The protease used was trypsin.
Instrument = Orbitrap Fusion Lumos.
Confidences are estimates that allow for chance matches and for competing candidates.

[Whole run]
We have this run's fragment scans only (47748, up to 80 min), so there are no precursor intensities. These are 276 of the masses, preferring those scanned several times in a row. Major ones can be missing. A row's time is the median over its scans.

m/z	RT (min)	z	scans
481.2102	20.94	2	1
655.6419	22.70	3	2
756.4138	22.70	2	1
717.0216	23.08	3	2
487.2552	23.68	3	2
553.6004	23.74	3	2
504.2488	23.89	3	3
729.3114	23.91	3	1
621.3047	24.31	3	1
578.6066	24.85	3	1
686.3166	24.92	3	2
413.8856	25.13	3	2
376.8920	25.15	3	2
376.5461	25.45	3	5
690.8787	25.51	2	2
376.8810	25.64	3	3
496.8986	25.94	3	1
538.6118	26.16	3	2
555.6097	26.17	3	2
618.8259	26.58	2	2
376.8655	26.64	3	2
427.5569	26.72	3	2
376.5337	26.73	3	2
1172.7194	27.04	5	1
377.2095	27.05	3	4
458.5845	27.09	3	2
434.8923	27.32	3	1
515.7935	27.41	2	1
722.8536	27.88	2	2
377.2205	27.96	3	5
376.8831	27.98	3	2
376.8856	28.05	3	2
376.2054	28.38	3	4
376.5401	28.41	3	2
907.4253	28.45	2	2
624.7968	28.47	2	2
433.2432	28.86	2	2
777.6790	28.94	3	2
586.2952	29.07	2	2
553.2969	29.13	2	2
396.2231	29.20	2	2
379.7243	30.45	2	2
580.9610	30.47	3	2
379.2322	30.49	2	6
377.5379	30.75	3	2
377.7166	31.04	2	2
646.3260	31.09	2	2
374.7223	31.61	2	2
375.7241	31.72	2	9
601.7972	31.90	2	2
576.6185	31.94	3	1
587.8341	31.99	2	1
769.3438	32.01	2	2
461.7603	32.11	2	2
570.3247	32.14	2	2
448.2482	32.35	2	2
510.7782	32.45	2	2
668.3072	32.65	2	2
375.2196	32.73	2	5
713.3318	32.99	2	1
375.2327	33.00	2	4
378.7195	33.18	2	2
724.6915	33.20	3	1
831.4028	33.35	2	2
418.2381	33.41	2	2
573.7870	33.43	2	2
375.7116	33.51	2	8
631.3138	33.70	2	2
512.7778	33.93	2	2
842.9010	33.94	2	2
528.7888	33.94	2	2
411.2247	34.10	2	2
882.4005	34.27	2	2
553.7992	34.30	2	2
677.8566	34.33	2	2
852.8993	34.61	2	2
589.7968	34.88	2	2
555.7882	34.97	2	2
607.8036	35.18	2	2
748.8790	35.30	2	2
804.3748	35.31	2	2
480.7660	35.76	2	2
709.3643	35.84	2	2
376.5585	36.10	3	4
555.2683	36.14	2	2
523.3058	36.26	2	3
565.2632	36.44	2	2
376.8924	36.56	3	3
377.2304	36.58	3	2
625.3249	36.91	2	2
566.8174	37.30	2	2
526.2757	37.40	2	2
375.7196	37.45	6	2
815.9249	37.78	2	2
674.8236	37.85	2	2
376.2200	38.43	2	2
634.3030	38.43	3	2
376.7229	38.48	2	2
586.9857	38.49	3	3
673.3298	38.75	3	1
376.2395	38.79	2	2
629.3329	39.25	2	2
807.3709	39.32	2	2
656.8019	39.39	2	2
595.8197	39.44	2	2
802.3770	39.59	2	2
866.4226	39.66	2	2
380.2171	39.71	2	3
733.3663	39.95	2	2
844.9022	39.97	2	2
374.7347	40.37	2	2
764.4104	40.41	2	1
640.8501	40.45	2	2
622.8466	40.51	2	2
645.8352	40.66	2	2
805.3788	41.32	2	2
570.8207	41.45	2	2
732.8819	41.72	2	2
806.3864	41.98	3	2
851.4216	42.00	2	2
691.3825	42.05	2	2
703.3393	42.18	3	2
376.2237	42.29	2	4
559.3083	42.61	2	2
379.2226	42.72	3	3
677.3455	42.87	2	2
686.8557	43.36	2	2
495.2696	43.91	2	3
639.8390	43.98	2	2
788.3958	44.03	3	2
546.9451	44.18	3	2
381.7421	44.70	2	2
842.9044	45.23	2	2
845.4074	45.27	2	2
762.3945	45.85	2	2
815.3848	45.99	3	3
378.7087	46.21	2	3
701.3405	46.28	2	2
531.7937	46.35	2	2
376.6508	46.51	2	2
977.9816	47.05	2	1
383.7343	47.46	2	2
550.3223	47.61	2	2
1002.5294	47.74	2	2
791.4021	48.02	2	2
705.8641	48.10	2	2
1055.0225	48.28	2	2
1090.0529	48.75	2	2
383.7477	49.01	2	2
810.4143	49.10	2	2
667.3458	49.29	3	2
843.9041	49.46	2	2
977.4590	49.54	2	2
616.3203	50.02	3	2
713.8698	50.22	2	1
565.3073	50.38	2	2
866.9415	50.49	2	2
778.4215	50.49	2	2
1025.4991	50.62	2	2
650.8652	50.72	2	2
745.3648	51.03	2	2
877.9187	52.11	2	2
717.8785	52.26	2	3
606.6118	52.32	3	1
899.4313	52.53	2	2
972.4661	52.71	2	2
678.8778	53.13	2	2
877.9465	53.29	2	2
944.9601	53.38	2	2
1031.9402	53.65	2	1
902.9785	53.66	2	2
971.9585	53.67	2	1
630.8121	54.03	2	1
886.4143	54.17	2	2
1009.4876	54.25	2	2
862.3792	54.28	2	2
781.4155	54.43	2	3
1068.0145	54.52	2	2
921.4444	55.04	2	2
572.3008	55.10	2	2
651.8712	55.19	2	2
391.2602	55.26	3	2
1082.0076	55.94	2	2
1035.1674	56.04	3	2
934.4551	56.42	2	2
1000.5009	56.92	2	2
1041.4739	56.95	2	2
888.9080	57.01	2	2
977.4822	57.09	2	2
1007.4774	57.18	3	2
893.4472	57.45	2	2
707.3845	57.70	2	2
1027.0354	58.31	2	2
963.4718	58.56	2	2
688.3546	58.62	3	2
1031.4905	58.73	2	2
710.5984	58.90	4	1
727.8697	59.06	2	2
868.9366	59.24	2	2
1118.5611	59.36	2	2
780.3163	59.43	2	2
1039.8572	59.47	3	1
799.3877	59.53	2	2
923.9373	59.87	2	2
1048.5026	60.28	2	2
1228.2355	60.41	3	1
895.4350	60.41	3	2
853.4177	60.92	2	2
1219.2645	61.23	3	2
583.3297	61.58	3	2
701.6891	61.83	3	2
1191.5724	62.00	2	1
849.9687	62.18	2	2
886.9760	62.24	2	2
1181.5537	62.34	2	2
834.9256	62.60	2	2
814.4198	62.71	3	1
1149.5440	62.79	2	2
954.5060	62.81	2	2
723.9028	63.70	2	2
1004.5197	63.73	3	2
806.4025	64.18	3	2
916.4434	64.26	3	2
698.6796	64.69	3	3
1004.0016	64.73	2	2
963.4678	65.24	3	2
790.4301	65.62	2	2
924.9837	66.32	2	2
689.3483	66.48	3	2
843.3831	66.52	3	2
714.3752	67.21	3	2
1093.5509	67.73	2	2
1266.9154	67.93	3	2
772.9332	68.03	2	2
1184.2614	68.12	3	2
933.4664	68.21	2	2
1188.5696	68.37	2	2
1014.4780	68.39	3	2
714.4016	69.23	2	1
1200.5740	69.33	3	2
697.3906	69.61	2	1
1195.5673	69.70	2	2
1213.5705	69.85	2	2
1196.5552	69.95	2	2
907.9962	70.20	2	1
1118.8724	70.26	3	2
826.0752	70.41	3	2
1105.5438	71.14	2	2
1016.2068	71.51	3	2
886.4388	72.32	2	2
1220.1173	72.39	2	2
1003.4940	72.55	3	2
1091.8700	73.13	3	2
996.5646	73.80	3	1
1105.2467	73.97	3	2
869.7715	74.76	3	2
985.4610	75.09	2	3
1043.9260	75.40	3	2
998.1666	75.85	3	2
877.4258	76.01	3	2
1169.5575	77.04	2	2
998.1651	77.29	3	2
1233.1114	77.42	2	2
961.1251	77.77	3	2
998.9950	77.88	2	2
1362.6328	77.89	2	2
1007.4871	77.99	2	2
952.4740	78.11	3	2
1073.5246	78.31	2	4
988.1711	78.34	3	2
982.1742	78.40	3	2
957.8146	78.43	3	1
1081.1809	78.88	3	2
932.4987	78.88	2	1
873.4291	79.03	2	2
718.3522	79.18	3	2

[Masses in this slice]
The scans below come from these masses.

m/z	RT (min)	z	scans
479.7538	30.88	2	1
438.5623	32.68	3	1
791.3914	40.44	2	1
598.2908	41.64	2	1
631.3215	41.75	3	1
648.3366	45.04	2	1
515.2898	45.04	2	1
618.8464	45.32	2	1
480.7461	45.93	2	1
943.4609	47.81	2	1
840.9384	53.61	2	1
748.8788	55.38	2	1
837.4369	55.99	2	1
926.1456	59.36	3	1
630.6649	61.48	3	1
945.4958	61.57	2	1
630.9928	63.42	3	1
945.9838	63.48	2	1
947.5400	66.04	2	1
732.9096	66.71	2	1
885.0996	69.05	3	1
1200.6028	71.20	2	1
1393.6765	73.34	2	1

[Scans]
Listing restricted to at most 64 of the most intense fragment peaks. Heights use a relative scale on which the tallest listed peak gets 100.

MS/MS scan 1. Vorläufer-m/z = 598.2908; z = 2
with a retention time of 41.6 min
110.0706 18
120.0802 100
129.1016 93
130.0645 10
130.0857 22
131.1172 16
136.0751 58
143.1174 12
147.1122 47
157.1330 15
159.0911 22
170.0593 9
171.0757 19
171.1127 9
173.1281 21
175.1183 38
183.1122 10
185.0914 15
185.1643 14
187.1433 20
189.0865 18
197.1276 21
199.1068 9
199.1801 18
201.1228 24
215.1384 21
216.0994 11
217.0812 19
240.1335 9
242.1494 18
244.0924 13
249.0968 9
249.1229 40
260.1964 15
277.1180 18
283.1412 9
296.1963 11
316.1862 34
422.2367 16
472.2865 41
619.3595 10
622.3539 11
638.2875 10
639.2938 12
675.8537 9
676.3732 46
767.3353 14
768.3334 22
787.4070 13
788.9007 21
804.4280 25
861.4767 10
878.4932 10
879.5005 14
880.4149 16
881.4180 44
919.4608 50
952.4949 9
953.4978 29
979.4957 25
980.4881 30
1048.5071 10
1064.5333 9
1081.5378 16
Ions assigned: [(175.1183, "y1 +R"), (472.2865, "y4 +PSI"), (619.3595, "y5 +F"), (676.3732, "y6 +G"), (804.4280, "y7 +Q"), (919.4608, "y8 +D"), (1048.5071, "y9 +E"), (277.1180, "b2 +FE"), (787.4070, "y7-NH3"), (249.1229, "a2"), (120.0802, "Imm-F")]
Suggested sequence: FEDQGFPSIR (very strong, 98%)

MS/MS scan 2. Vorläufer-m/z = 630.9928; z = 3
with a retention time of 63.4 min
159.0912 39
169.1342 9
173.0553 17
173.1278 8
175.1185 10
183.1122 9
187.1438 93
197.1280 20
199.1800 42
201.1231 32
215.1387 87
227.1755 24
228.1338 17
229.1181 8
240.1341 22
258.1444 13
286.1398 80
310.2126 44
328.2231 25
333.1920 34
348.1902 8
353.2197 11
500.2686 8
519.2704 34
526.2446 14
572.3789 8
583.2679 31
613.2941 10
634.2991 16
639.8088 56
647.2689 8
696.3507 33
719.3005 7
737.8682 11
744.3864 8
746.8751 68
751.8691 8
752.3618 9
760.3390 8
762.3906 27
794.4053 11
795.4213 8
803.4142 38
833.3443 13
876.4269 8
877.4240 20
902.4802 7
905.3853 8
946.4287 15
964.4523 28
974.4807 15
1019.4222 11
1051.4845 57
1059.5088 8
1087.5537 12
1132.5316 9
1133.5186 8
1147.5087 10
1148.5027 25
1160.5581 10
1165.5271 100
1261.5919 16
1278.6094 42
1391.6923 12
Ions assigned: [(333.1920, "y2 +WK"), (519.2704, "y3 +W"), (634.2991, "y4 +D"), (762.3906, "y5 +K"), (877.4240, "y6 +N[Deamidated]"), (964.4523, "y7 +S"), (1051.4845, "y8 +S"), (526.2446, "y8²⁺"), (1165.5271, "y9 +N"), (583.2679, "y9²⁺"), (1278.6094, "y10 +L"), (639.8088, "y10²⁺"), (1391.6923, "y11 +L"), (696.3507, "y11²⁺"), (746.8751, "y12²⁺ +T"), (803.4142, "y13²⁺ +L"), (173.0553, "b2 +GD"), (286.1398, "b3 +I"), (500.2686, "b5 +LT"), (744.3864, "y5-H2O"), (1147.5087, "y9-H2O"), (1148.5027, "y9-NH3"), (1261.5919, "y10-NH3"), (737.8682, "y12-H2O²⁺"), (794.4053, "y13-H2O²⁺"), (258.1444, "a3"), (187.1438, "int. LT-CO"), (197.1280, "int. LT-H2O"), (199.1800, "int. IL-CO"), (201.1231, "int. DI-CO"), (215.1387, "int. LT"), (227.1755, "int. IL"), (228.1338, "int. LN"), (229.1181, "int. DI"), (310.2126, "int. ILT-H2O"), (328.2231, "int. ILT"), (159.0912, "Imm-W")]
Suggested sequence: GDILTLLNSSN[Deamidated]KDWWK (very strong, 99%)

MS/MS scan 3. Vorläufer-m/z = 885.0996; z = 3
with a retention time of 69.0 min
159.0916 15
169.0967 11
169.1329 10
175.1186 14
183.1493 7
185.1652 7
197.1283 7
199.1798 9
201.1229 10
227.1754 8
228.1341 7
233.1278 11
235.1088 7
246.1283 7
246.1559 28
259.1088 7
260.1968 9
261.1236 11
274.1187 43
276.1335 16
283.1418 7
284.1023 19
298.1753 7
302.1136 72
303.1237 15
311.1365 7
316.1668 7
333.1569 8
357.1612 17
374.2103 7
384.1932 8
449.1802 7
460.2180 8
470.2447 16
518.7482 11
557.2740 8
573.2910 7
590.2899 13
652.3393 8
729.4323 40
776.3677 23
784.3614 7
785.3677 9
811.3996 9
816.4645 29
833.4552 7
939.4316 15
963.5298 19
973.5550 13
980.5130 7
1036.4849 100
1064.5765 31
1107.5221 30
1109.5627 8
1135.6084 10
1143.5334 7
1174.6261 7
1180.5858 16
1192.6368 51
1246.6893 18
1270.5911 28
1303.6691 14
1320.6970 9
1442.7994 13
Ions assigned: [(175.1186, "y1 +R"), (246.1559, "y2 +A"), (590.2899, "y5 +QTD"), (776.3677, "y6 +W"), (939.4316, "y7 +Y"), (1036.4849, "y8 +P"), (518.7482, "y8²⁺"), (1107.5221, "y9 +A"), (811.3996, "b8"), (228.1341, "int. AGV"), (316.1668, "int. PAF"), (460.2180, "int. PAFSG"), (159.0916, "Imm-W")]
Suggested sequence: SSAGVYFVPAFSGLYAPYWQTDAR (strong, 90%)

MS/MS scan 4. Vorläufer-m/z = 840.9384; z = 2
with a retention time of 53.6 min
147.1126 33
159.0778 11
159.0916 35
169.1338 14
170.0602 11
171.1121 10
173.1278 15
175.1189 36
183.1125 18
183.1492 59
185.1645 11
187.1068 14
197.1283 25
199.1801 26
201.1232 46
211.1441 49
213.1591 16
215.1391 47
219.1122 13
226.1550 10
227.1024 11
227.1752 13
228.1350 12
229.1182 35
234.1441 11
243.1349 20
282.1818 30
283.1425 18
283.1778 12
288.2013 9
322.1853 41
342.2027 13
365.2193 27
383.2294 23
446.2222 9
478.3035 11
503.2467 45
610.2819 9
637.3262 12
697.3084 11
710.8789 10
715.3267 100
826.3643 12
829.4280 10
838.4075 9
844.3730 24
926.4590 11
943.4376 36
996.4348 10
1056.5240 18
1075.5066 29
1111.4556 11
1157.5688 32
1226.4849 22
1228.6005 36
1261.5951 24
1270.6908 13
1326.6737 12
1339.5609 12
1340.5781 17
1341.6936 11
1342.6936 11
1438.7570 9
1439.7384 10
Ions assigned: [(446.2222, "y4"), (503.2467, "y5 +G"), (715.3267, "y7 +PD"), (844.3730, "y8 +E"), (943.4376, "y9 +V"), (1056.5240, "y10 +I"), (1157.5688, "y11 +T"), (1228.6005, "y12 +A"), (1341.6936, "y13 +L"), (1438.7570, "y14 +P"), (243.1349, "b2 +EL"), (697.3084, "y7-H2O"), (826.3643, "y8-H2O"), (710.8789, "y14-H2O²⁺"), (215.1391, "a2"), (282.1818, "int. PLA"), (283.1778, "int. GPK"), (342.2027, "int. IVE"), (383.2294, "int. PLAT"), (610.2819, "int. PDGPKD"), (1342.6936, "y13 iso1")]
Suggested sequence: ELPLATIVEPDGPKDS (very strong, 99%)

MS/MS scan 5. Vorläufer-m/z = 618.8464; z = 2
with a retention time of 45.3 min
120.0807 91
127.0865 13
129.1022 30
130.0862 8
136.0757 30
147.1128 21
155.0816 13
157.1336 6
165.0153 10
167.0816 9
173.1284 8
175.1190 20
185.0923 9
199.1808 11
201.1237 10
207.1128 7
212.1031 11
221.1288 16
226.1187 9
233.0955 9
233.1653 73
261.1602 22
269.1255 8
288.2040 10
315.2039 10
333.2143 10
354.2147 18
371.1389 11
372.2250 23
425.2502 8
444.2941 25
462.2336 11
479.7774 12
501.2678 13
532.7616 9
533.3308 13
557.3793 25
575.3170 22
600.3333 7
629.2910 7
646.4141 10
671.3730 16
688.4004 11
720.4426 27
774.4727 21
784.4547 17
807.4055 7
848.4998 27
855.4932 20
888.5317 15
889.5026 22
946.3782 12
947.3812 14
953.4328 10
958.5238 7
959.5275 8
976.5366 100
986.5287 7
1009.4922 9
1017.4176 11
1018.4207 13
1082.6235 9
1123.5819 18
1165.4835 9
Ions assigned: [(147.1128, "y1 +K"), (315.2039, "y3 +PA"), (372.2250, "y4 +G"), (501.2678, "y5 +E"), (600.3333, "y6 +V"), (671.3730, "y7 +A"), (784.4547, "y8 +I"), (855.4932, "y9 +A"), (1082.6235, "y12 +GGL"), (155.0816, "b2 +GP"), (212.1031, "b3 +G"), (269.1255, "b4 +G"), (129.1022, "y1-H2O"), (130.0862, "y1-NH3"), (201.1237, "y2-NH3"), (354.2147, "y4-H2O"), (127.0865, "a2")]
Suggested sequence: GPGGLAIAVEGPAK (strong, 90%)

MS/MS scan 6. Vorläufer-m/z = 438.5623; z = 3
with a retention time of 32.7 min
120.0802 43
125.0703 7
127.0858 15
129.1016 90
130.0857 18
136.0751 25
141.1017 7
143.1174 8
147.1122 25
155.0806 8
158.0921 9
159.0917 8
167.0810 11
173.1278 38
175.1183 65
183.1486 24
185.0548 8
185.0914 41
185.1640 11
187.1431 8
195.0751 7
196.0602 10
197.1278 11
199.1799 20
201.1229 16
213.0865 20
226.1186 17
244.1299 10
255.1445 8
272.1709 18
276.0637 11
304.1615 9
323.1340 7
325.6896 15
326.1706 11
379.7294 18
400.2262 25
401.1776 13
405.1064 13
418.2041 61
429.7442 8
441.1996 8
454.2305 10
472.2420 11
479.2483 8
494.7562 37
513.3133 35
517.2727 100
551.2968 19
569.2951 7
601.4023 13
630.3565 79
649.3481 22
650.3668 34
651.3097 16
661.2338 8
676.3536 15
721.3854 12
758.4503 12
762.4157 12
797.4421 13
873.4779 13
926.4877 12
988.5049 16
Ions assigned: [(175.1183, "y1 +R"), (304.1615, "y2 +E"), (418.2041, "y3 +N"), (517.2727, "y4 +V"), (630.3565, "y5 +L"), (758.4503, "y6 +K"), (379.7294, "y6²⁺"), (873.4779, "y7 +D"), (988.5049, "y8 +N[Deamidated]"), (494.7562, "y8²⁺"), (551.2968, "y9²⁺ +I"), (213.0865, "b2 +DP"), (326.1706, "b3 +I"), (441.1996, "b4 +N[Deamidated]"), (158.0921, "y1-NH3"), (401.1776, "y3-NH3"), (195.0751, "b2-H2O"), (185.0914, "a2"), (244.1299, "int. DK"), (472.2420, "int. IN[Deamidated]DK"), (569.2951, "int. PIN[Deamidated]DK")]
Suggested sequence: DPIN[Deamidated]DKLVNER (weak, 50%); or DPLN[Deamidated]DKLVNER (weak, 50%)

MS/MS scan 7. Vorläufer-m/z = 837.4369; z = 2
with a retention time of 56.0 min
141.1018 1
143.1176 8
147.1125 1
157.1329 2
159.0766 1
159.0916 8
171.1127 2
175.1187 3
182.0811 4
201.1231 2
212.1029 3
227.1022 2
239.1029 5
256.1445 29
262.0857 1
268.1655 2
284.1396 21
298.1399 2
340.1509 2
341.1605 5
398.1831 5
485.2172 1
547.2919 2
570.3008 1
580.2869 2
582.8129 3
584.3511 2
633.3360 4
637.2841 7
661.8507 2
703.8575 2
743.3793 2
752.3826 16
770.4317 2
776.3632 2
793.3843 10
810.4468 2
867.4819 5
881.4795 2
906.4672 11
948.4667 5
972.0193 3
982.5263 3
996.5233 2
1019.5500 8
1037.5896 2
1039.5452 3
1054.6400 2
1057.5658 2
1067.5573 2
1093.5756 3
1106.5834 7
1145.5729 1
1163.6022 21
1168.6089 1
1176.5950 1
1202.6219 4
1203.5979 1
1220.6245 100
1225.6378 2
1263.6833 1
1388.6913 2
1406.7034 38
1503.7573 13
Ions assigned: [(182.0811, "y1 +Y"), (239.1029, "y2 +G"), (340.1509, "y3 +T"), (637.2841, "y6 +PEA"), (793.3843, "y7 +R"), (906.4672, "y8 +L"), (1019.5500, "y9 +L"), (1106.5834, "y10 +S"), (1163.6022, "y11 +G"), (1220.6245, "y12 +G"), (1406.7034, "y13 +W"), (703.8575, "y13²⁺"), (1503.7573, "y14 +P"), (752.3826, "y14²⁺"), (171.1127, "b2 +GI"), (268.1655, "b3 +P"), (881.4795, "b9"), (1037.5896, "b10 +R"), (1263.6833, "b12 +PE"), (776.3632, "y7-NH3"), (1202.6219, "y12-H2O"), (1203.5979, "y12-NH3"), (1388.6913, "y13-H2O"), (743.3793, "y14-H2O²⁺"), (143.1176, "a2"), (159.0766, "int. TG"), (201.1231, "int. SL"), (227.1022, "int. PE"), (256.1445, "int. PW-CO"), (284.1396, "int. PW"), (298.1399, "int. PEA"), (341.1605, "int. PWG"), (398.1831, "int. PWGG"), (485.2172, "int. PWGGS"), (159.0916, "Imm-W")]
Suggested sequence: GIPWGGSLLRPEATGY (very strong, 99%)

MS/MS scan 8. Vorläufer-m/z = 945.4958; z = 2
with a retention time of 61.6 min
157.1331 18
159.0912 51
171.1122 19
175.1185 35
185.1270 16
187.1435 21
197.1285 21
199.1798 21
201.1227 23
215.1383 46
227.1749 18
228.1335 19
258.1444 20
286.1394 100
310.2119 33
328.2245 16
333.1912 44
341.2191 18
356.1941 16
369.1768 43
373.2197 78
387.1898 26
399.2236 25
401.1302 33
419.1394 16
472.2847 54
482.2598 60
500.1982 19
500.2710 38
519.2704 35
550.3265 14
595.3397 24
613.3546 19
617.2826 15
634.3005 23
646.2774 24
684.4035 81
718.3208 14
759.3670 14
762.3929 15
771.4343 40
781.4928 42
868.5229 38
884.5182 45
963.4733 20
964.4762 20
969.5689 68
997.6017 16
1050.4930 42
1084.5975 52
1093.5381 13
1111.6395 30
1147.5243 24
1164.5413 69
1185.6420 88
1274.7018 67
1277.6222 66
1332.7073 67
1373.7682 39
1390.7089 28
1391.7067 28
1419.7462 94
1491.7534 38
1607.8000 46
Relative to scan 2, this peptide measures about 0.98 Da lighter. Shared peaks include scan 2's b3, b5, y2, y3, y4 and y5. Shifted by that mass: scan 2's y7 to 963.4733, y8 to 1050.4930, y9 to 1164.5413, y10 to 1277.6222, y11 to 1390.7089.
Ions assigned: [(333.1912, "y2 +WK"), (519.2704, "y3 +W"), (634.3005, "y4 +D"), (762.3929, "y5 +K"), (963.4733, "y7 +SN"), (1050.4930, "y8 +S"), (1164.5413, "y9 +N"), (1277.6222, "y10 +L"), (1390.7089, "y11 +L"), (1491.7534, "y12 +T"), (286.1394, "b3 +GDI"), (399.2236, "b4 +L"), (500.2710, "b5 +T"), (613.3546, "b6 +L"), (1147.5243, "y9-NH3"), (482.2598, "b5-H2O"), (595.3397, "b6-H2O"), (258.1444, "a3"), (310.2119, "int. ILT-H2O"), (328.2245, "int. ILT"), (341.2191, "int. LLN"), (159.0912, "Imm-W"), (964.4762, "y7 iso1"), (1391.7067, "y11 iso1")]
Suggested sequence: GDILTLLNSSNKDWWK (very strong, 98%)

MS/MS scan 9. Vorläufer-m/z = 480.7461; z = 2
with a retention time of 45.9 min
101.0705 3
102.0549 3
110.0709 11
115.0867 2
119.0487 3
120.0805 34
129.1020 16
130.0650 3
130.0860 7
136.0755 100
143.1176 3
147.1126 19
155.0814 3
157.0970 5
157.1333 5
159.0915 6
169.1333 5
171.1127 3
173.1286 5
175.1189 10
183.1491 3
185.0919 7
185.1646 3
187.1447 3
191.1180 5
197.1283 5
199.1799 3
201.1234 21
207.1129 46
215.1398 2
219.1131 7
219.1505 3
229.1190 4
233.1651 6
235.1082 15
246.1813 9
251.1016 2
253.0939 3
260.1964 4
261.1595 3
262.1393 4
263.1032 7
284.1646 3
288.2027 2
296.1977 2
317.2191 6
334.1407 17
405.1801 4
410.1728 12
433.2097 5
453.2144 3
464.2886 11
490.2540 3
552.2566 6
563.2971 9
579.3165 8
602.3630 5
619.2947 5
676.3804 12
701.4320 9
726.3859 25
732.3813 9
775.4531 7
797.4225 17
Ions assigned: [(147.1126, "y1 +K"), (246.1813, "y2 +V"), (317.2191, "y3 +A"), (464.2886, "y4 +F"), (579.3165, "y5 +D"), (726.3859, "y6 +F"), (797.4225, "y7 +A"), (235.1082, "b2 +YA"), (129.1020, "y1-H2O"), (130.0860, "y1-NH3"), (207.1129, "a2"), (143.1176, "int. AV-CO"), (171.1127, "int. AV"), (191.1180, "int. AF-CO"), (219.1131, "int. AF"), (263.1032, "int. FD"), (334.1407, "int. AFD"), (410.1728, "int. FDF"), (433.2097, "int. DFAV"), (120.0805, "Imm-F"), (136.0755, "Imm-Y")]
Suggested sequence: YAFDFAVK (very strong, 99%)

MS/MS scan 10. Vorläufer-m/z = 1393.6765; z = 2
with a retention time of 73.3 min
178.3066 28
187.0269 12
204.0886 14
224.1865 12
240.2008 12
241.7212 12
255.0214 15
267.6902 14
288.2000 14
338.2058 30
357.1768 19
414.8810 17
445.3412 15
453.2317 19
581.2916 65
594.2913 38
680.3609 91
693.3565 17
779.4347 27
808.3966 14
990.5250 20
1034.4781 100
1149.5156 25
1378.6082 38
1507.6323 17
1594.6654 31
Ions assigned: [(594.2913, "y5"), (693.3565, "y6 +V"), (808.3966, "y7 +D"), (1034.4781, "y9 +PE"), (1149.5156, "y10 +D"), (1378.6082, "y12 +TQ"), (1507.6323, "y13 +E"), (1594.6654, "y14 +S"), (338.2058, "b3 +[Gln->pyro-Glu]-QLI"), (453.2317, "b4 +D"), (581.2916, "b5 +Q"), (680.3609, "b6 +V"), (779.4347, "b7 +V"), (990.5250, "b9-H2O"), (357.1768, "int. IDQ")]
Suggested sequence: [Gln->pyro-Glu]-QLIDQVVQTALSETQDPEDVSC[Carbamidomethyl]TVK (very strong, 99%)

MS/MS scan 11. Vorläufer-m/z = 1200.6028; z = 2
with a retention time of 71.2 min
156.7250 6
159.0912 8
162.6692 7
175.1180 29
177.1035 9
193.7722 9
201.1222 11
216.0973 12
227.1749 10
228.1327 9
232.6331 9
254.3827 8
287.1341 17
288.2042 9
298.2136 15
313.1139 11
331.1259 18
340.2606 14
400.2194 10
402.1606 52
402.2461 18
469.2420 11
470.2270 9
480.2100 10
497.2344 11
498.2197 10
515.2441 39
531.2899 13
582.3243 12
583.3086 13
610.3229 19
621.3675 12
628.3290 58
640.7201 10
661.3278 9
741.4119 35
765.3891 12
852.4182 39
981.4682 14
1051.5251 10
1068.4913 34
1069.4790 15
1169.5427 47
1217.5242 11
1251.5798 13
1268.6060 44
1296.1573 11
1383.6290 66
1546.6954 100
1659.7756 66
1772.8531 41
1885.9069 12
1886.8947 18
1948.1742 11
Ions assigned: [(175.1180, "y1 +R"), (288.2042, "y2 +I"), (402.2461, "y3 +N"), (531.2899, "y4 +E"), (765.3891, "y6 +SF"), (852.4182, "y7 +S"), (981.4682, "y8 +E"), (1068.4913, "y9 +S"), (1169.5427, "y10 +T"), (1268.6060, "y11 +V"), (1383.6290, "y12 +D"), (1546.6954, "y13 +Y"), (1659.7756, "y14 +L"), (1772.8531, "y15 +L"), (331.1259, "b3 +DSQ"), (402.1606, "b4 +A"), (515.2441, "b5 +L"), (628.3290, "b6 +L"), (741.4119, "b7 +L"), (661.3278, "y5-NH3"), (1251.5798, "y11-NH3"), (313.1139, "b3-H2O"), (497.2344, "b5-H2O"), (498.2197, "b5-NH3"), (610.3229, "b6-H2O"), (201.1222, "int. VT"), (216.0973, "int. SQ"), (227.1749, "int. LL"), (228.1327, "int. NI"), (287.1341, "int. SQA"), (298.2136, "int. ALL"), (340.2606, "int. LLL"), (400.2194, "int. SQAL")]
Suggested sequence: DSQALLLLYDVTSESSFENIR (very strong, 99%)

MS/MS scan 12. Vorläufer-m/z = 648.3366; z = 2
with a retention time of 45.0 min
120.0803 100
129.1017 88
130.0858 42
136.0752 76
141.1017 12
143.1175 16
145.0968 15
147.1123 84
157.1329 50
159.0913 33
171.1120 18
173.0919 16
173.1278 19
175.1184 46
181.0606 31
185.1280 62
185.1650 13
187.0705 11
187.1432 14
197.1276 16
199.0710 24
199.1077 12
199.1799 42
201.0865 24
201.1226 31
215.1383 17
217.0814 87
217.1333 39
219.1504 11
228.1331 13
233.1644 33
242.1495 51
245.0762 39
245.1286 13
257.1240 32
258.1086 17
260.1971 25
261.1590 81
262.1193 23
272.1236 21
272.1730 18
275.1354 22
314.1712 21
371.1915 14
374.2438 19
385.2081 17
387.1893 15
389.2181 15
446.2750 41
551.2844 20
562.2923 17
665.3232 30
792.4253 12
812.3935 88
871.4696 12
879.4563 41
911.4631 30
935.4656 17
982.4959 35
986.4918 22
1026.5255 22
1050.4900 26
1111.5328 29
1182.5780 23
Ions assigned: [(147.1123, "y1 +K"), (551.2844, "y4 +FQE"), (665.3232, "y5 +N"), (812.3935, "y6 +F"), (911.4631, "y7 +V"), (982.4959, "y8 +A"), (1111.5328, "y9 +E"), (1182.5780, "y10 +A"), (185.1280, "b2 +LA"), (314.1712, "b3 +E"), (385.2081, "b4 +A"), (129.1017, "y1-H2O"), (130.0858, "y1-NH3"), (387.1893, "y3-NH3"), (157.1329, "a2"), (272.1236, "int. AEA"), (371.1915, "int. AEAV"), (120.0803, "Imm-F")]
Suggested sequence: LAEAVFNFQEK (very strong, 99%)

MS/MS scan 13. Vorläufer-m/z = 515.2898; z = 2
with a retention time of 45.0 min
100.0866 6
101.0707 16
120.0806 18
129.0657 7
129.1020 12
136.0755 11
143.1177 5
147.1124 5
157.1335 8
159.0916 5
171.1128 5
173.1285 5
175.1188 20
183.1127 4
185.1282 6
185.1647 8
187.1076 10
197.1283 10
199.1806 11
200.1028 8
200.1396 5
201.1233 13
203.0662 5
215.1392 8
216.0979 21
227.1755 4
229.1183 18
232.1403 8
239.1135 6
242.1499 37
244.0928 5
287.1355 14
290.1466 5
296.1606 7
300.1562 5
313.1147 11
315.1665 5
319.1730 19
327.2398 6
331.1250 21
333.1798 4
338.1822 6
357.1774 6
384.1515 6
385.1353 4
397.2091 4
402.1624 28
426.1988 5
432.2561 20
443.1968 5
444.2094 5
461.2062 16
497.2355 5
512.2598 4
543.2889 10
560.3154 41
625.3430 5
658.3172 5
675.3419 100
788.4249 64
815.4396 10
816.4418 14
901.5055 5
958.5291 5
Ions assigned: [(175.1188, "y1 +R"), (232.1403, "y2 +G"), (319.1730, "y3 +S"), (432.2561, "y4 +L"), (560.3154, "y5 +Q"), (675.3419, "y6 +D"), (788.4249, "y7 +L"), (901.5055, "y8 +L"), (958.5291, "y9 +G"), (129.0657, "b2 +AG"), (242.1499, "b3 +L"), (543.2889, "y5-NH3"), (658.3172, "y6-NH3"), (101.0707, "a2"), (143.1177, "int. GL-CO"), (171.1128, "int. GL"), (173.1285, "int. LS-CO"), (183.1127, "int. LS-H2O"), (199.1806, "int. LL-CO"), (201.1233, "int. LS"), (216.0979, "int. DQ-CO"), (227.1755, "int. LL"), (229.1183, "int. LD"), (244.0928, "int. DQ"), (357.1774, "int. LDQ"), (444.2094, "int. DQLS")]
Suggested sequence: AGLLDQLSGR (very strong, 99%)

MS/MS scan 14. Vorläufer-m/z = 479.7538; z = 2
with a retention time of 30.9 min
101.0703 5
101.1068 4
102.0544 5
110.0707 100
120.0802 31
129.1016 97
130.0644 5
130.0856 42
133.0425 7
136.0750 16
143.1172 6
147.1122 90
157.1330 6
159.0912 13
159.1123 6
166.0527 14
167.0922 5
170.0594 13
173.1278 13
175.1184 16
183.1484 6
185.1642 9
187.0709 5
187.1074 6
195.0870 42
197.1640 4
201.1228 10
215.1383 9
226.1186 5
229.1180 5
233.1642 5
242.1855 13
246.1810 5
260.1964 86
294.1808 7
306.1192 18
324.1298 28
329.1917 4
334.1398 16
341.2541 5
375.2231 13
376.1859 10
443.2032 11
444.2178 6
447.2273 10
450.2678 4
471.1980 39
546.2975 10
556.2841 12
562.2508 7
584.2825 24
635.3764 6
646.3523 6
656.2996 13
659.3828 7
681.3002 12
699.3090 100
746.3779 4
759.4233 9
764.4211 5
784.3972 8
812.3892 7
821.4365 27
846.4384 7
Ions assigned: [(147.1122, "y1 +K"), (260.1964, "y2 +L"), (375.2231, "y3 +D"), (635.3764, "y5 +FI"), (764.4211, "y6 +E"), (821.4365, "y7 +G"), (195.0870, "b2 +HG"), (324.1298, "b3 +E"), (471.1980, "b4 +F"), (584.2825, "b5 +I"), (699.3090, "b6 +D"), (812.3892, "b7 +L"), (129.1016, "y1-H2O"), (130.0856, "y1-NH3"), (242.1855, "y2-H2O"), (306.1192, "b3-H2O"), (681.3002, "b6-H2O"), (167.0922, "a2"), (443.2032, "a4"), (556.2841, "a5"), (784.3972, "a7"), (187.0709, "int. GE"), (201.1228, "int. ID-CO"), (229.1180, "int. ID"), (334.1398, "int. GEF"), (376.1859, "int. FID"), (101.1068, "Imm-K"), (102.0544, "Imm-E"), (110.0707, "Imm-H"), (120.0802, "Imm-F")]
Suggested sequence: HGEFIDLK (very strong, 99%)

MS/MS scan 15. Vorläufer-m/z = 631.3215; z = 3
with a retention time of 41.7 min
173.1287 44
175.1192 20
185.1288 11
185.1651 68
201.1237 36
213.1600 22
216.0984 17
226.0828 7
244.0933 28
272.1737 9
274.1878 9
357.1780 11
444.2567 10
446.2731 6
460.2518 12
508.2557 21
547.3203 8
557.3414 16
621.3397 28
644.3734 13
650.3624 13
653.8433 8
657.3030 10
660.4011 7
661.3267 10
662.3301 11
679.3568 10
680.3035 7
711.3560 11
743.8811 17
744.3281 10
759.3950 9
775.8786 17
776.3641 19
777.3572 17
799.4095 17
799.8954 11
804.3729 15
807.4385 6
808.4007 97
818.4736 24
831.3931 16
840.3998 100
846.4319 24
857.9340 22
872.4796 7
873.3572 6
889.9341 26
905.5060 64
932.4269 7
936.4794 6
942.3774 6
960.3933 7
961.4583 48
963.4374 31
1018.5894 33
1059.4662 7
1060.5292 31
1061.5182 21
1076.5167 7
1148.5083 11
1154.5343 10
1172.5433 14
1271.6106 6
Ions assigned: [(175.1192, "y1 +R"), (274.1878, "y2 +V"), (508.2557, "y4 +SM[Oxidation]"), (621.3397, "y5 +L"), (807.4385, "y7 +SV"), (936.4794, "y8 +E"), (653.8433, "y11²⁺ +RVD"), (711.3560, "y12²⁺ +N[Deamidated]"), (775.8786, "y13²⁺ +E"), (840.3998, "y14²⁺ +E"), (889.9341, "y15²⁺ +V"), (213.1600, "b2 +LV"), (1172.5433, "b10"), (1271.6106, "b11 +V"), (444.2567, "y4-CH4SO"), (557.3414, "y5-CH4SO"), (872.4796, "y8-CH4SO"), (679.3568, "y12-CH4SO²⁺"), (743.8811, "y13-CH4SO²⁺"), (808.4007, "y14-CH4SO²⁺"), (831.3931, "y14-H2O²⁺"), (857.9340, "y15-CH4SO²⁺"), (1154.5343, "b10-H2O"), (185.1651, "a2")]
Suggested sequence: LVEEN[Deamidated]RVDESVLSM[Oxidation]VR (very strong, 99%)

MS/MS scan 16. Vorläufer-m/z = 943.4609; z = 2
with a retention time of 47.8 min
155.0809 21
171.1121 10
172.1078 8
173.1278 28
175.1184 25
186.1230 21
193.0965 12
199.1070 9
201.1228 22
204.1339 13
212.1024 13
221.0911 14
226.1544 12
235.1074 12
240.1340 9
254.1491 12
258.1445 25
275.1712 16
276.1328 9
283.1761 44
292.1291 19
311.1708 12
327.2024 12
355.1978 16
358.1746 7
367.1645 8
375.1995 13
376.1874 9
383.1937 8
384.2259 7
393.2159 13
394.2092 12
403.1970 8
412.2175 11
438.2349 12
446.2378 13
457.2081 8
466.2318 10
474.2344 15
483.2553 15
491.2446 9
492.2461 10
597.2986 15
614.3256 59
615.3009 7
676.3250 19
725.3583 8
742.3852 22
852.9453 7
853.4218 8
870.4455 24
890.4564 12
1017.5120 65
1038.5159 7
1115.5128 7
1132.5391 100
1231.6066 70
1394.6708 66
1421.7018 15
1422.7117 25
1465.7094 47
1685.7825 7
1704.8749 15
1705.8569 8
Ions assigned: [(175.1184, "y1 +R"), (375.1995, "y3 +AE"), (446.2378, "y4 +A"), (614.3256, "y6 +PA"), (742.3852, "y7 +Q"), (870.4455, "y8 +Q"), (1017.5120, "y9 +F"), (1132.5391, "y10 +N[Deamidated]"), (1231.6066, "y11 +V"), (1394.6708, "y12 +Y"), (1465.7094, "y13 +A"), (1685.7825, "y15 +GY"), (201.1228, "b2 +SL"), (258.1445, "b3 +G"), (492.2461, "b5 +YA"), (358.1746, "y3-NH3"), (597.2986, "y6-NH3"), (725.3583, "y7-NH3"), (853.4218, "y8-NH3"), (1115.5128, "y10-NH3"), (240.1340, "b3-H2O"), (403.1970, "b4-H2O"), (474.2344, "b5-H2O"), (173.1278, "a2"), (171.1121, "int. LG"), (193.0965, "int. GY-CO"), (221.0911, "int. GY"), (235.1074, "int. YA"), (276.1328, "int. FQ"), (292.1291, "int. GYA"), (311.1708, "int. PAAA")]
Suggested sequence: SLGYAYVN[Deamidated]FQQPAAAER (very strong, 99%)

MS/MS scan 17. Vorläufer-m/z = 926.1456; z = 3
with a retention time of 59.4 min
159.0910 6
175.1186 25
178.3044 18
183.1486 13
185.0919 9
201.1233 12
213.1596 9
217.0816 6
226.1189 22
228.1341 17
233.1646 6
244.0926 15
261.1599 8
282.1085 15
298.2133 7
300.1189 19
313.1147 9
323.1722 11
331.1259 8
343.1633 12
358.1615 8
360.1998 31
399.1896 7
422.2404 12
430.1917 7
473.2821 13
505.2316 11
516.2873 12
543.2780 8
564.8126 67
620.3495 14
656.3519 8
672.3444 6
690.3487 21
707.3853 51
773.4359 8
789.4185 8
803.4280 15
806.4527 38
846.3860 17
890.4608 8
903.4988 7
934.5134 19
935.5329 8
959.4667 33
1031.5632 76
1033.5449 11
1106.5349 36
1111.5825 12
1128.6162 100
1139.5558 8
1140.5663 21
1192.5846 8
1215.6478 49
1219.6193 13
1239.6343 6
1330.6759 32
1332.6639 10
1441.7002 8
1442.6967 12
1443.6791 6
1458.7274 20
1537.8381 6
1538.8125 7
Ions assigned: [(175.1186, "y1 +R"), (360.1998, "y3 +GQ"), (473.2821, "y4 +I"), (620.3495, "y5 +F"), (707.3853, "y6 +S"), (806.4527, "y7 +V"), (934.5134, "y8 +Q"), (1031.5632, "y9 +P"), (516.2873, "y9²⁺"), (1128.6162, "y10 +P"), (564.8126, "y10²⁺"), (1215.6478, "y11 +S"), (1330.6759, "y12 +D"), (1458.7274, "y13 +Q"), (217.0816, "b2 +N[Deamidated]T"), (846.3860, "b8"), (959.4667, "b9 +L"), (1106.5349, "b10 +F"), (690.3487, "y6-NH3"), (789.4185, "y7-NH3"), (1111.5825, "y10-NH3"), (1441.7002, "y13-NH3"), (300.1189, "b3-H2O"), (399.1896, "b4-H2O"), (185.0919, "int. SP"), (201.1233, "int. TV"), (213.1596, "int. VI"), (226.1189, "int. PQ"), (228.1341, "int. QV"), (233.1646, "int. LF-CO"), (244.0926, "int. QD"), (261.1599, "int. LF"), (313.1147, "int. QDS-H2O"), (323.1722, "int. PPQ"), (331.1259, "int. QDS"), (358.1615, "int. DEL"), (422.2404, "int. PPQV"), (430.1917, "int. GKDE"), (505.2316, "int. DELF"), (1442.6967, "y13-NH3 iso1")]
Suggested sequence: N[Deamidated]TTVGKDELFVIQDSPPQVSFIGQR (strong, 95%)

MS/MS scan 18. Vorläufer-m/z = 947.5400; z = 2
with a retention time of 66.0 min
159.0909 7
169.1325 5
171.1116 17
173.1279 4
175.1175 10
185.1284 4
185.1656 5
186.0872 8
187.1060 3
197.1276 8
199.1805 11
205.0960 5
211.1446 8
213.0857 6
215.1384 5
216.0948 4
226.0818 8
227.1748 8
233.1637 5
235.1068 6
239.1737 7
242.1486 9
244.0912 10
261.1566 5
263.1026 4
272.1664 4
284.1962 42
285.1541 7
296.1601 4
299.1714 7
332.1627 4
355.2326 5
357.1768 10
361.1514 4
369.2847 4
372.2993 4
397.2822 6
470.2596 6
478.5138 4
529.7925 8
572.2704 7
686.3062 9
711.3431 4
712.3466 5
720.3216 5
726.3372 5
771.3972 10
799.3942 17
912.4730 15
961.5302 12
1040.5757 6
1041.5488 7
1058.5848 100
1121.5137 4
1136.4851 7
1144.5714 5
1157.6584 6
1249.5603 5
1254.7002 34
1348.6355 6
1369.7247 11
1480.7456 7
Ions assigned: [(961.5302, "y8"), (1058.5848, "y9 +P"), (529.7925, "y9²⁺"), (1157.6584, "y10 +V"), (1254.7002, "y11 +P"), (1369.7247, "y12 +D"), (171.1116, "b2 +GL"), (284.1962, "b3 +L"), (397.2822, "b4 +L"), (1040.5757, "y9-H2O"), (1041.5488, "y9-NH3"), (1480.7456, "y13-NH3"), (369.2847, "a4"), (169.1325, "int. PV-CO"), (197.1276, "int. PV"), (199.1805, "int. LL-CO"), (213.0857, "int. DP"), (215.1384, "int. TL"), (216.0948, "int. QD-CO"), (227.1748, "int. LL"), (233.1637, "int. IF-CO"), (242.1486, "int. LQ"), (244.0912, "int. QD"), (261.1566, "int. IF"), (296.1601, "int. PPT"), (355.2326, "int. LLQ"), (357.1768, "int. LQD"), (470.2596, "int. LLQD")]
Suggested sequence: GLLLQDPVPPTLENIFK (very strong, 99%)

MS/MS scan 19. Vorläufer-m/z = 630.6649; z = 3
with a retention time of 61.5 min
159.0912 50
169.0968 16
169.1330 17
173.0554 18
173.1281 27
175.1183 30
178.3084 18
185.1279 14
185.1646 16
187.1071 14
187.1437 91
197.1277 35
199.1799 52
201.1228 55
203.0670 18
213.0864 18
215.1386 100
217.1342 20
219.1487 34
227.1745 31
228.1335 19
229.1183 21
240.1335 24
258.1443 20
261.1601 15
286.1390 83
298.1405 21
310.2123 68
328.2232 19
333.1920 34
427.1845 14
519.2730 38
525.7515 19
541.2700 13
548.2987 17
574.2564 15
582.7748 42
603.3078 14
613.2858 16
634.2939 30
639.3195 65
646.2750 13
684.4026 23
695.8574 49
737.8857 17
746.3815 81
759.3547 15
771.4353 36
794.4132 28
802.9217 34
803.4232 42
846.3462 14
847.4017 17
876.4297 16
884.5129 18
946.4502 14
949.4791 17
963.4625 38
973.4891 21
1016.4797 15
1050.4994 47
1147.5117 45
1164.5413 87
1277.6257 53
Same neutral mass as scan 8, at another charge and at about the same time. Recurring here: scan 8's b3, y2, y3, y4, y7, y8, y9 and y10.
Ions assigned: [(333.1920, "y2 +WK"), (519.2730, "y3 +W"), (634.2939, "y4 +D"), (876.4297, "y6 +NK"), (963.4625, "y7 +S"), (1050.4994, "y8 +S"), (525.7515, "y8²⁺"), (1164.5413, "y9 +N"), (582.7748, "y9²⁺"), (1277.6257, "y10 +L"), (639.3195, "y10²⁺"), (695.8574, "y11²⁺ +L"), (746.3815, "y12²⁺ +T"), (802.9217, "y13²⁺ +L"), (173.0554, "b2 +GD"), (286.1390, "b3 +I"), (1147.5117, "y9-NH3"), (574.2564, "y9-NH3²⁺"), (794.4132, "y13-NH3²⁺"), (258.1443, "a3"), (187.1437, "int. LT-CO"), (197.1277, "int. LT-H2O"), (199.1799, "int. IL-CO"), (201.1228, "int. DI-CO"), (215.1386, "int. LT"), (227.1745, "int. IL"), (228.1335, "int. LN"), (229.1183, "int. DI"), (310.2123, "int. ILT-H2O"), (328.2232, "int. ILT"), (159.0912, "Imm-W"), (803.4232, "y13²⁺ iso1")]
Suggested sequence: GDILTLLNSSNKDWWK (very strong, 99%)

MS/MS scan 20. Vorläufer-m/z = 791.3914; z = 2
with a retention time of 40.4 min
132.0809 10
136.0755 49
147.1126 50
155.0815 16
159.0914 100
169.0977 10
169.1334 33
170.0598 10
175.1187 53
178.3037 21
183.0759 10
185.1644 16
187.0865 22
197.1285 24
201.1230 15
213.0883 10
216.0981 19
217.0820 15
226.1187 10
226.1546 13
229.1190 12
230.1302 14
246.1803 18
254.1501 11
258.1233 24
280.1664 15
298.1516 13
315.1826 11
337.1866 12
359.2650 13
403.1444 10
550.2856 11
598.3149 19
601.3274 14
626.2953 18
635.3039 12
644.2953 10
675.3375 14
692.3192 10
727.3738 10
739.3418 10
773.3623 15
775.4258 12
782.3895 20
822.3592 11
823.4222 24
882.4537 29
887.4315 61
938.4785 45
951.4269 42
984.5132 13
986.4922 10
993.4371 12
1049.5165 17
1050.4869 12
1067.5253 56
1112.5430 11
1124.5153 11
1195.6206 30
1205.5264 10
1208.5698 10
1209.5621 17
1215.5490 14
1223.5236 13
Ions assigned: [(147.1126, "y1 +K"), (246.1803, "y2 +V"), (359.2650, "y3 +L"), (775.4258, "y7"), (938.4785, "y8 +Y"), (1067.5253, "y9 +E"), (1195.6206, "y10 +K"), (598.3149, "y10²⁺"), (644.2953, "b5"), (993.4371, "b8 +YDA"), (1223.5236, "b10 +TE"), (1049.5165, "y9-H2O"), (1050.4869, "y9-NH3"), (183.0759, "b2-H2O"), (626.2953, "b5-H2O"), (1205.5264, "b10-H2O"), (782.3895, "precursor-H2O²⁺"), (230.1302, "int. AW-CO"), (258.1233, "int. AW"), (315.1826, "int. WK"), (136.0755, "Imm-Y"), (159.0914, "Imm-W")]
Suggested sequence: EAWKEYDATELVK (very strong, 99%)

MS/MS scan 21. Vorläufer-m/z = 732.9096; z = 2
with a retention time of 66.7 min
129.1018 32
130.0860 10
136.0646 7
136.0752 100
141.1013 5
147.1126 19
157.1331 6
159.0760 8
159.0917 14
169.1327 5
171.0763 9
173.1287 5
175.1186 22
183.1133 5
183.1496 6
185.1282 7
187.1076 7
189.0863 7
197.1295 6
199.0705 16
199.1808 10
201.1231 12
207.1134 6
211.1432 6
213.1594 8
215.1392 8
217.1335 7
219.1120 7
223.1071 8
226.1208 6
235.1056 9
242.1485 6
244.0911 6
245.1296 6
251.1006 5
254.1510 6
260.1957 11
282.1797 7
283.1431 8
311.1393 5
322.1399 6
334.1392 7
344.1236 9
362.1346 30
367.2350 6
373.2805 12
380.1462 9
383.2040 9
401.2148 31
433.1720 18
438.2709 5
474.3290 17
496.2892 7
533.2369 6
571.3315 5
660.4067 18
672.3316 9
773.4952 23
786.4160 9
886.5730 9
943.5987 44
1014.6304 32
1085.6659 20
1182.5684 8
Ions assigned: [(147.1126, "y1 +K"), (260.1957, "y2 +I"), (373.2805, "y3 +I"), (474.3290, "y4 +T"), (660.4067, "y5 +W"), (773.4952, "y6 +L"), (886.5730, "y7 +L"), (943.5987, "y8 +G"), (1014.6304, "y9 +A"), (1085.6659, "y10 +A"), (380.1462, "b3 +DTY"), (129.1018, "y1-H2O"), (130.0860, "y1-NH3"), (199.0705, "b2-H2O"), (362.1346, "b3-H2O"), (433.1720, "b4-H2O"), (189.0863, "a2"), (197.1295, "int. TI-H2O"), (207.1134, "int. YA-CO"), (215.1392, "int. TI"), (235.1056, "int. YA"), (242.1485, "int. AGL"), (383.2040, "int. LWT-H2O"), (401.2148, "int. LWT"), (136.0752, "Imm-Y"), (159.0917, "Imm-W")]
Suggested sequence: DTYAAGLLWTIIK (very strong, 99%)

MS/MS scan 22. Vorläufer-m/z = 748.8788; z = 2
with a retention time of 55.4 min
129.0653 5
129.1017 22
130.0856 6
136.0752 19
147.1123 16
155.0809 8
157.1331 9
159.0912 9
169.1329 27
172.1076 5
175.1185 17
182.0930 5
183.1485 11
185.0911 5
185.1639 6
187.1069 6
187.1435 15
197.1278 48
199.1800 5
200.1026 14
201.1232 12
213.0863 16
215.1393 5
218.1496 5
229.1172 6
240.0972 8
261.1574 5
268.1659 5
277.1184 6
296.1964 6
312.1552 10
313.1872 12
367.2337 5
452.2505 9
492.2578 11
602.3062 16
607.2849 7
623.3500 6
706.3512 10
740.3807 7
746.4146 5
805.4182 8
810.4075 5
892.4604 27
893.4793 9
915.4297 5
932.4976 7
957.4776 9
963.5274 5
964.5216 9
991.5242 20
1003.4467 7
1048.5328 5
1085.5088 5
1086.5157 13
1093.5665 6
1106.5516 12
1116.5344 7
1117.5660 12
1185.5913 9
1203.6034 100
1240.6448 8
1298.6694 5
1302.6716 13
Ions assigned: none made
Suggested sequence: unassigned

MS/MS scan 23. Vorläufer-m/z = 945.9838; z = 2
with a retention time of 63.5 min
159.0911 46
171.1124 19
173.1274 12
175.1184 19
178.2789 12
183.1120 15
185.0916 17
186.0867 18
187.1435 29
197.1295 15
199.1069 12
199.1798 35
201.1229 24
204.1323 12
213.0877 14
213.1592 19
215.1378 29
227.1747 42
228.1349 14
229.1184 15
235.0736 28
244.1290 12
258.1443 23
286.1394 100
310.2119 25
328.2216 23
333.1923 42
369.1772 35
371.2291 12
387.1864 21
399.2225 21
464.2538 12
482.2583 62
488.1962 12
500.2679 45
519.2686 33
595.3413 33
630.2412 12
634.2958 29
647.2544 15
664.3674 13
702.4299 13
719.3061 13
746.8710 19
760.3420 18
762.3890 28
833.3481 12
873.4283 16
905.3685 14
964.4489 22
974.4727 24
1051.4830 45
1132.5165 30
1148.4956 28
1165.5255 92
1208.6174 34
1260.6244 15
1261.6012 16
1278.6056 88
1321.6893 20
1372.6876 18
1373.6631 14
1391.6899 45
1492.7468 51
Same neutral mass as scan 2, at another charge and at about the same time. The peaks in common include that scan's y4, y5, y7, y8, y9, y10, y11 and y12²⁺.
Ions assigned: [(333.1923, "y2 +WK"), (519.2686, "y3 +W"), (634.2958, "y4 +D"), (762.3890, "y5 +K"), (964.4489, "y7 +SN[Deamidated]"), (1051.4830, "y8 +S"), (1165.5255, "y9 +N"), (1278.6056, "y10 +L"), (1391.6899, "y11 +L"), (1492.7468, "y12 +T"), (746.8710, "y12²⁺"), (286.1394, "b3 +GDI"), (399.2225, "b4 +L"), (500.2679, "b5 +T"), (1372.6876, "b13"), (1148.4956, "y9-NH3"), (482.2583, "b5-H2O"), (595.3413, "b6-H2O"), (258.1443, "a3"), (371.2291, "a4"), (187.1435, "int. LT-CO"), (197.1295, "int. LT-H2O"), (199.1798, "int. IL-CO"), (201.1229, "int. DI-CO"), (215.1378, "int. LT"), (227.1747, "int. IL"), (228.1349, "int. LN"), (229.1184, "int. DI"), (244.1290, "int. N[Deamidated]K"), (310.2119, "int. ILT-H2O"), (328.2216, "int. ILT"), (159.0911, "Imm-W")]
Suggested sequence: GDILTLLNSSN[Deamidated]KDWWK (strong, 95%)

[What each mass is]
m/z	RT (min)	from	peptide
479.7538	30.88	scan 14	HGEFIDLK
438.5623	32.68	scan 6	DPIN[Deamidated]DKLVNER (I or L uncertain)
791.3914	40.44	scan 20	EAWKEYDATELVK
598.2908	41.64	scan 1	FEDQGFPSIR
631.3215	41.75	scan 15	LVEEN[Deamidated]RVDESVLSM[Oxidation]VR
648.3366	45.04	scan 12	LAEAVFNFQEK
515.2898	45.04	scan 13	AGLLDQLSGR
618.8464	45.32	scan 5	GPGGLAIAVEGPAK
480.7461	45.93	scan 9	YAFDFAVK
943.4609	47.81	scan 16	SLGYAYVN[Deamidated]FQQPAAAER
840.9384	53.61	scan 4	ELPLATIVEPDGPKDS
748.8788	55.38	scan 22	no label
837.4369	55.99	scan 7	GIPWGGSLLRPEATGY
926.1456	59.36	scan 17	N[Deamidated]TTVGKDELFVIQDSPPQVSFIGQR
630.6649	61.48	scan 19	GDILTLLNSSNKDWWK
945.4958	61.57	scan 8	GDILTLLNSSNKDWWK
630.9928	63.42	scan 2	GDILTLLNSSN[Deamidated]KDWWK
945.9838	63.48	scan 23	GDILTLLNSSN[Deamidated]KDWWK
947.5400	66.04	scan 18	GLLLQDPVPPTLENIFK
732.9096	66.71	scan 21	DTYAAGLLWTIIK
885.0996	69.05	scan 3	SSAGVYFVPAFSGLYAPYWQTDAR
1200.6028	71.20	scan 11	DSQALLLLYDVTSESSFENIR
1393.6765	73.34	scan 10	[Gln->pyro-Glu]-QLIDQVVQTALSETQDPEDVSC[Carbamidomethyl]TVK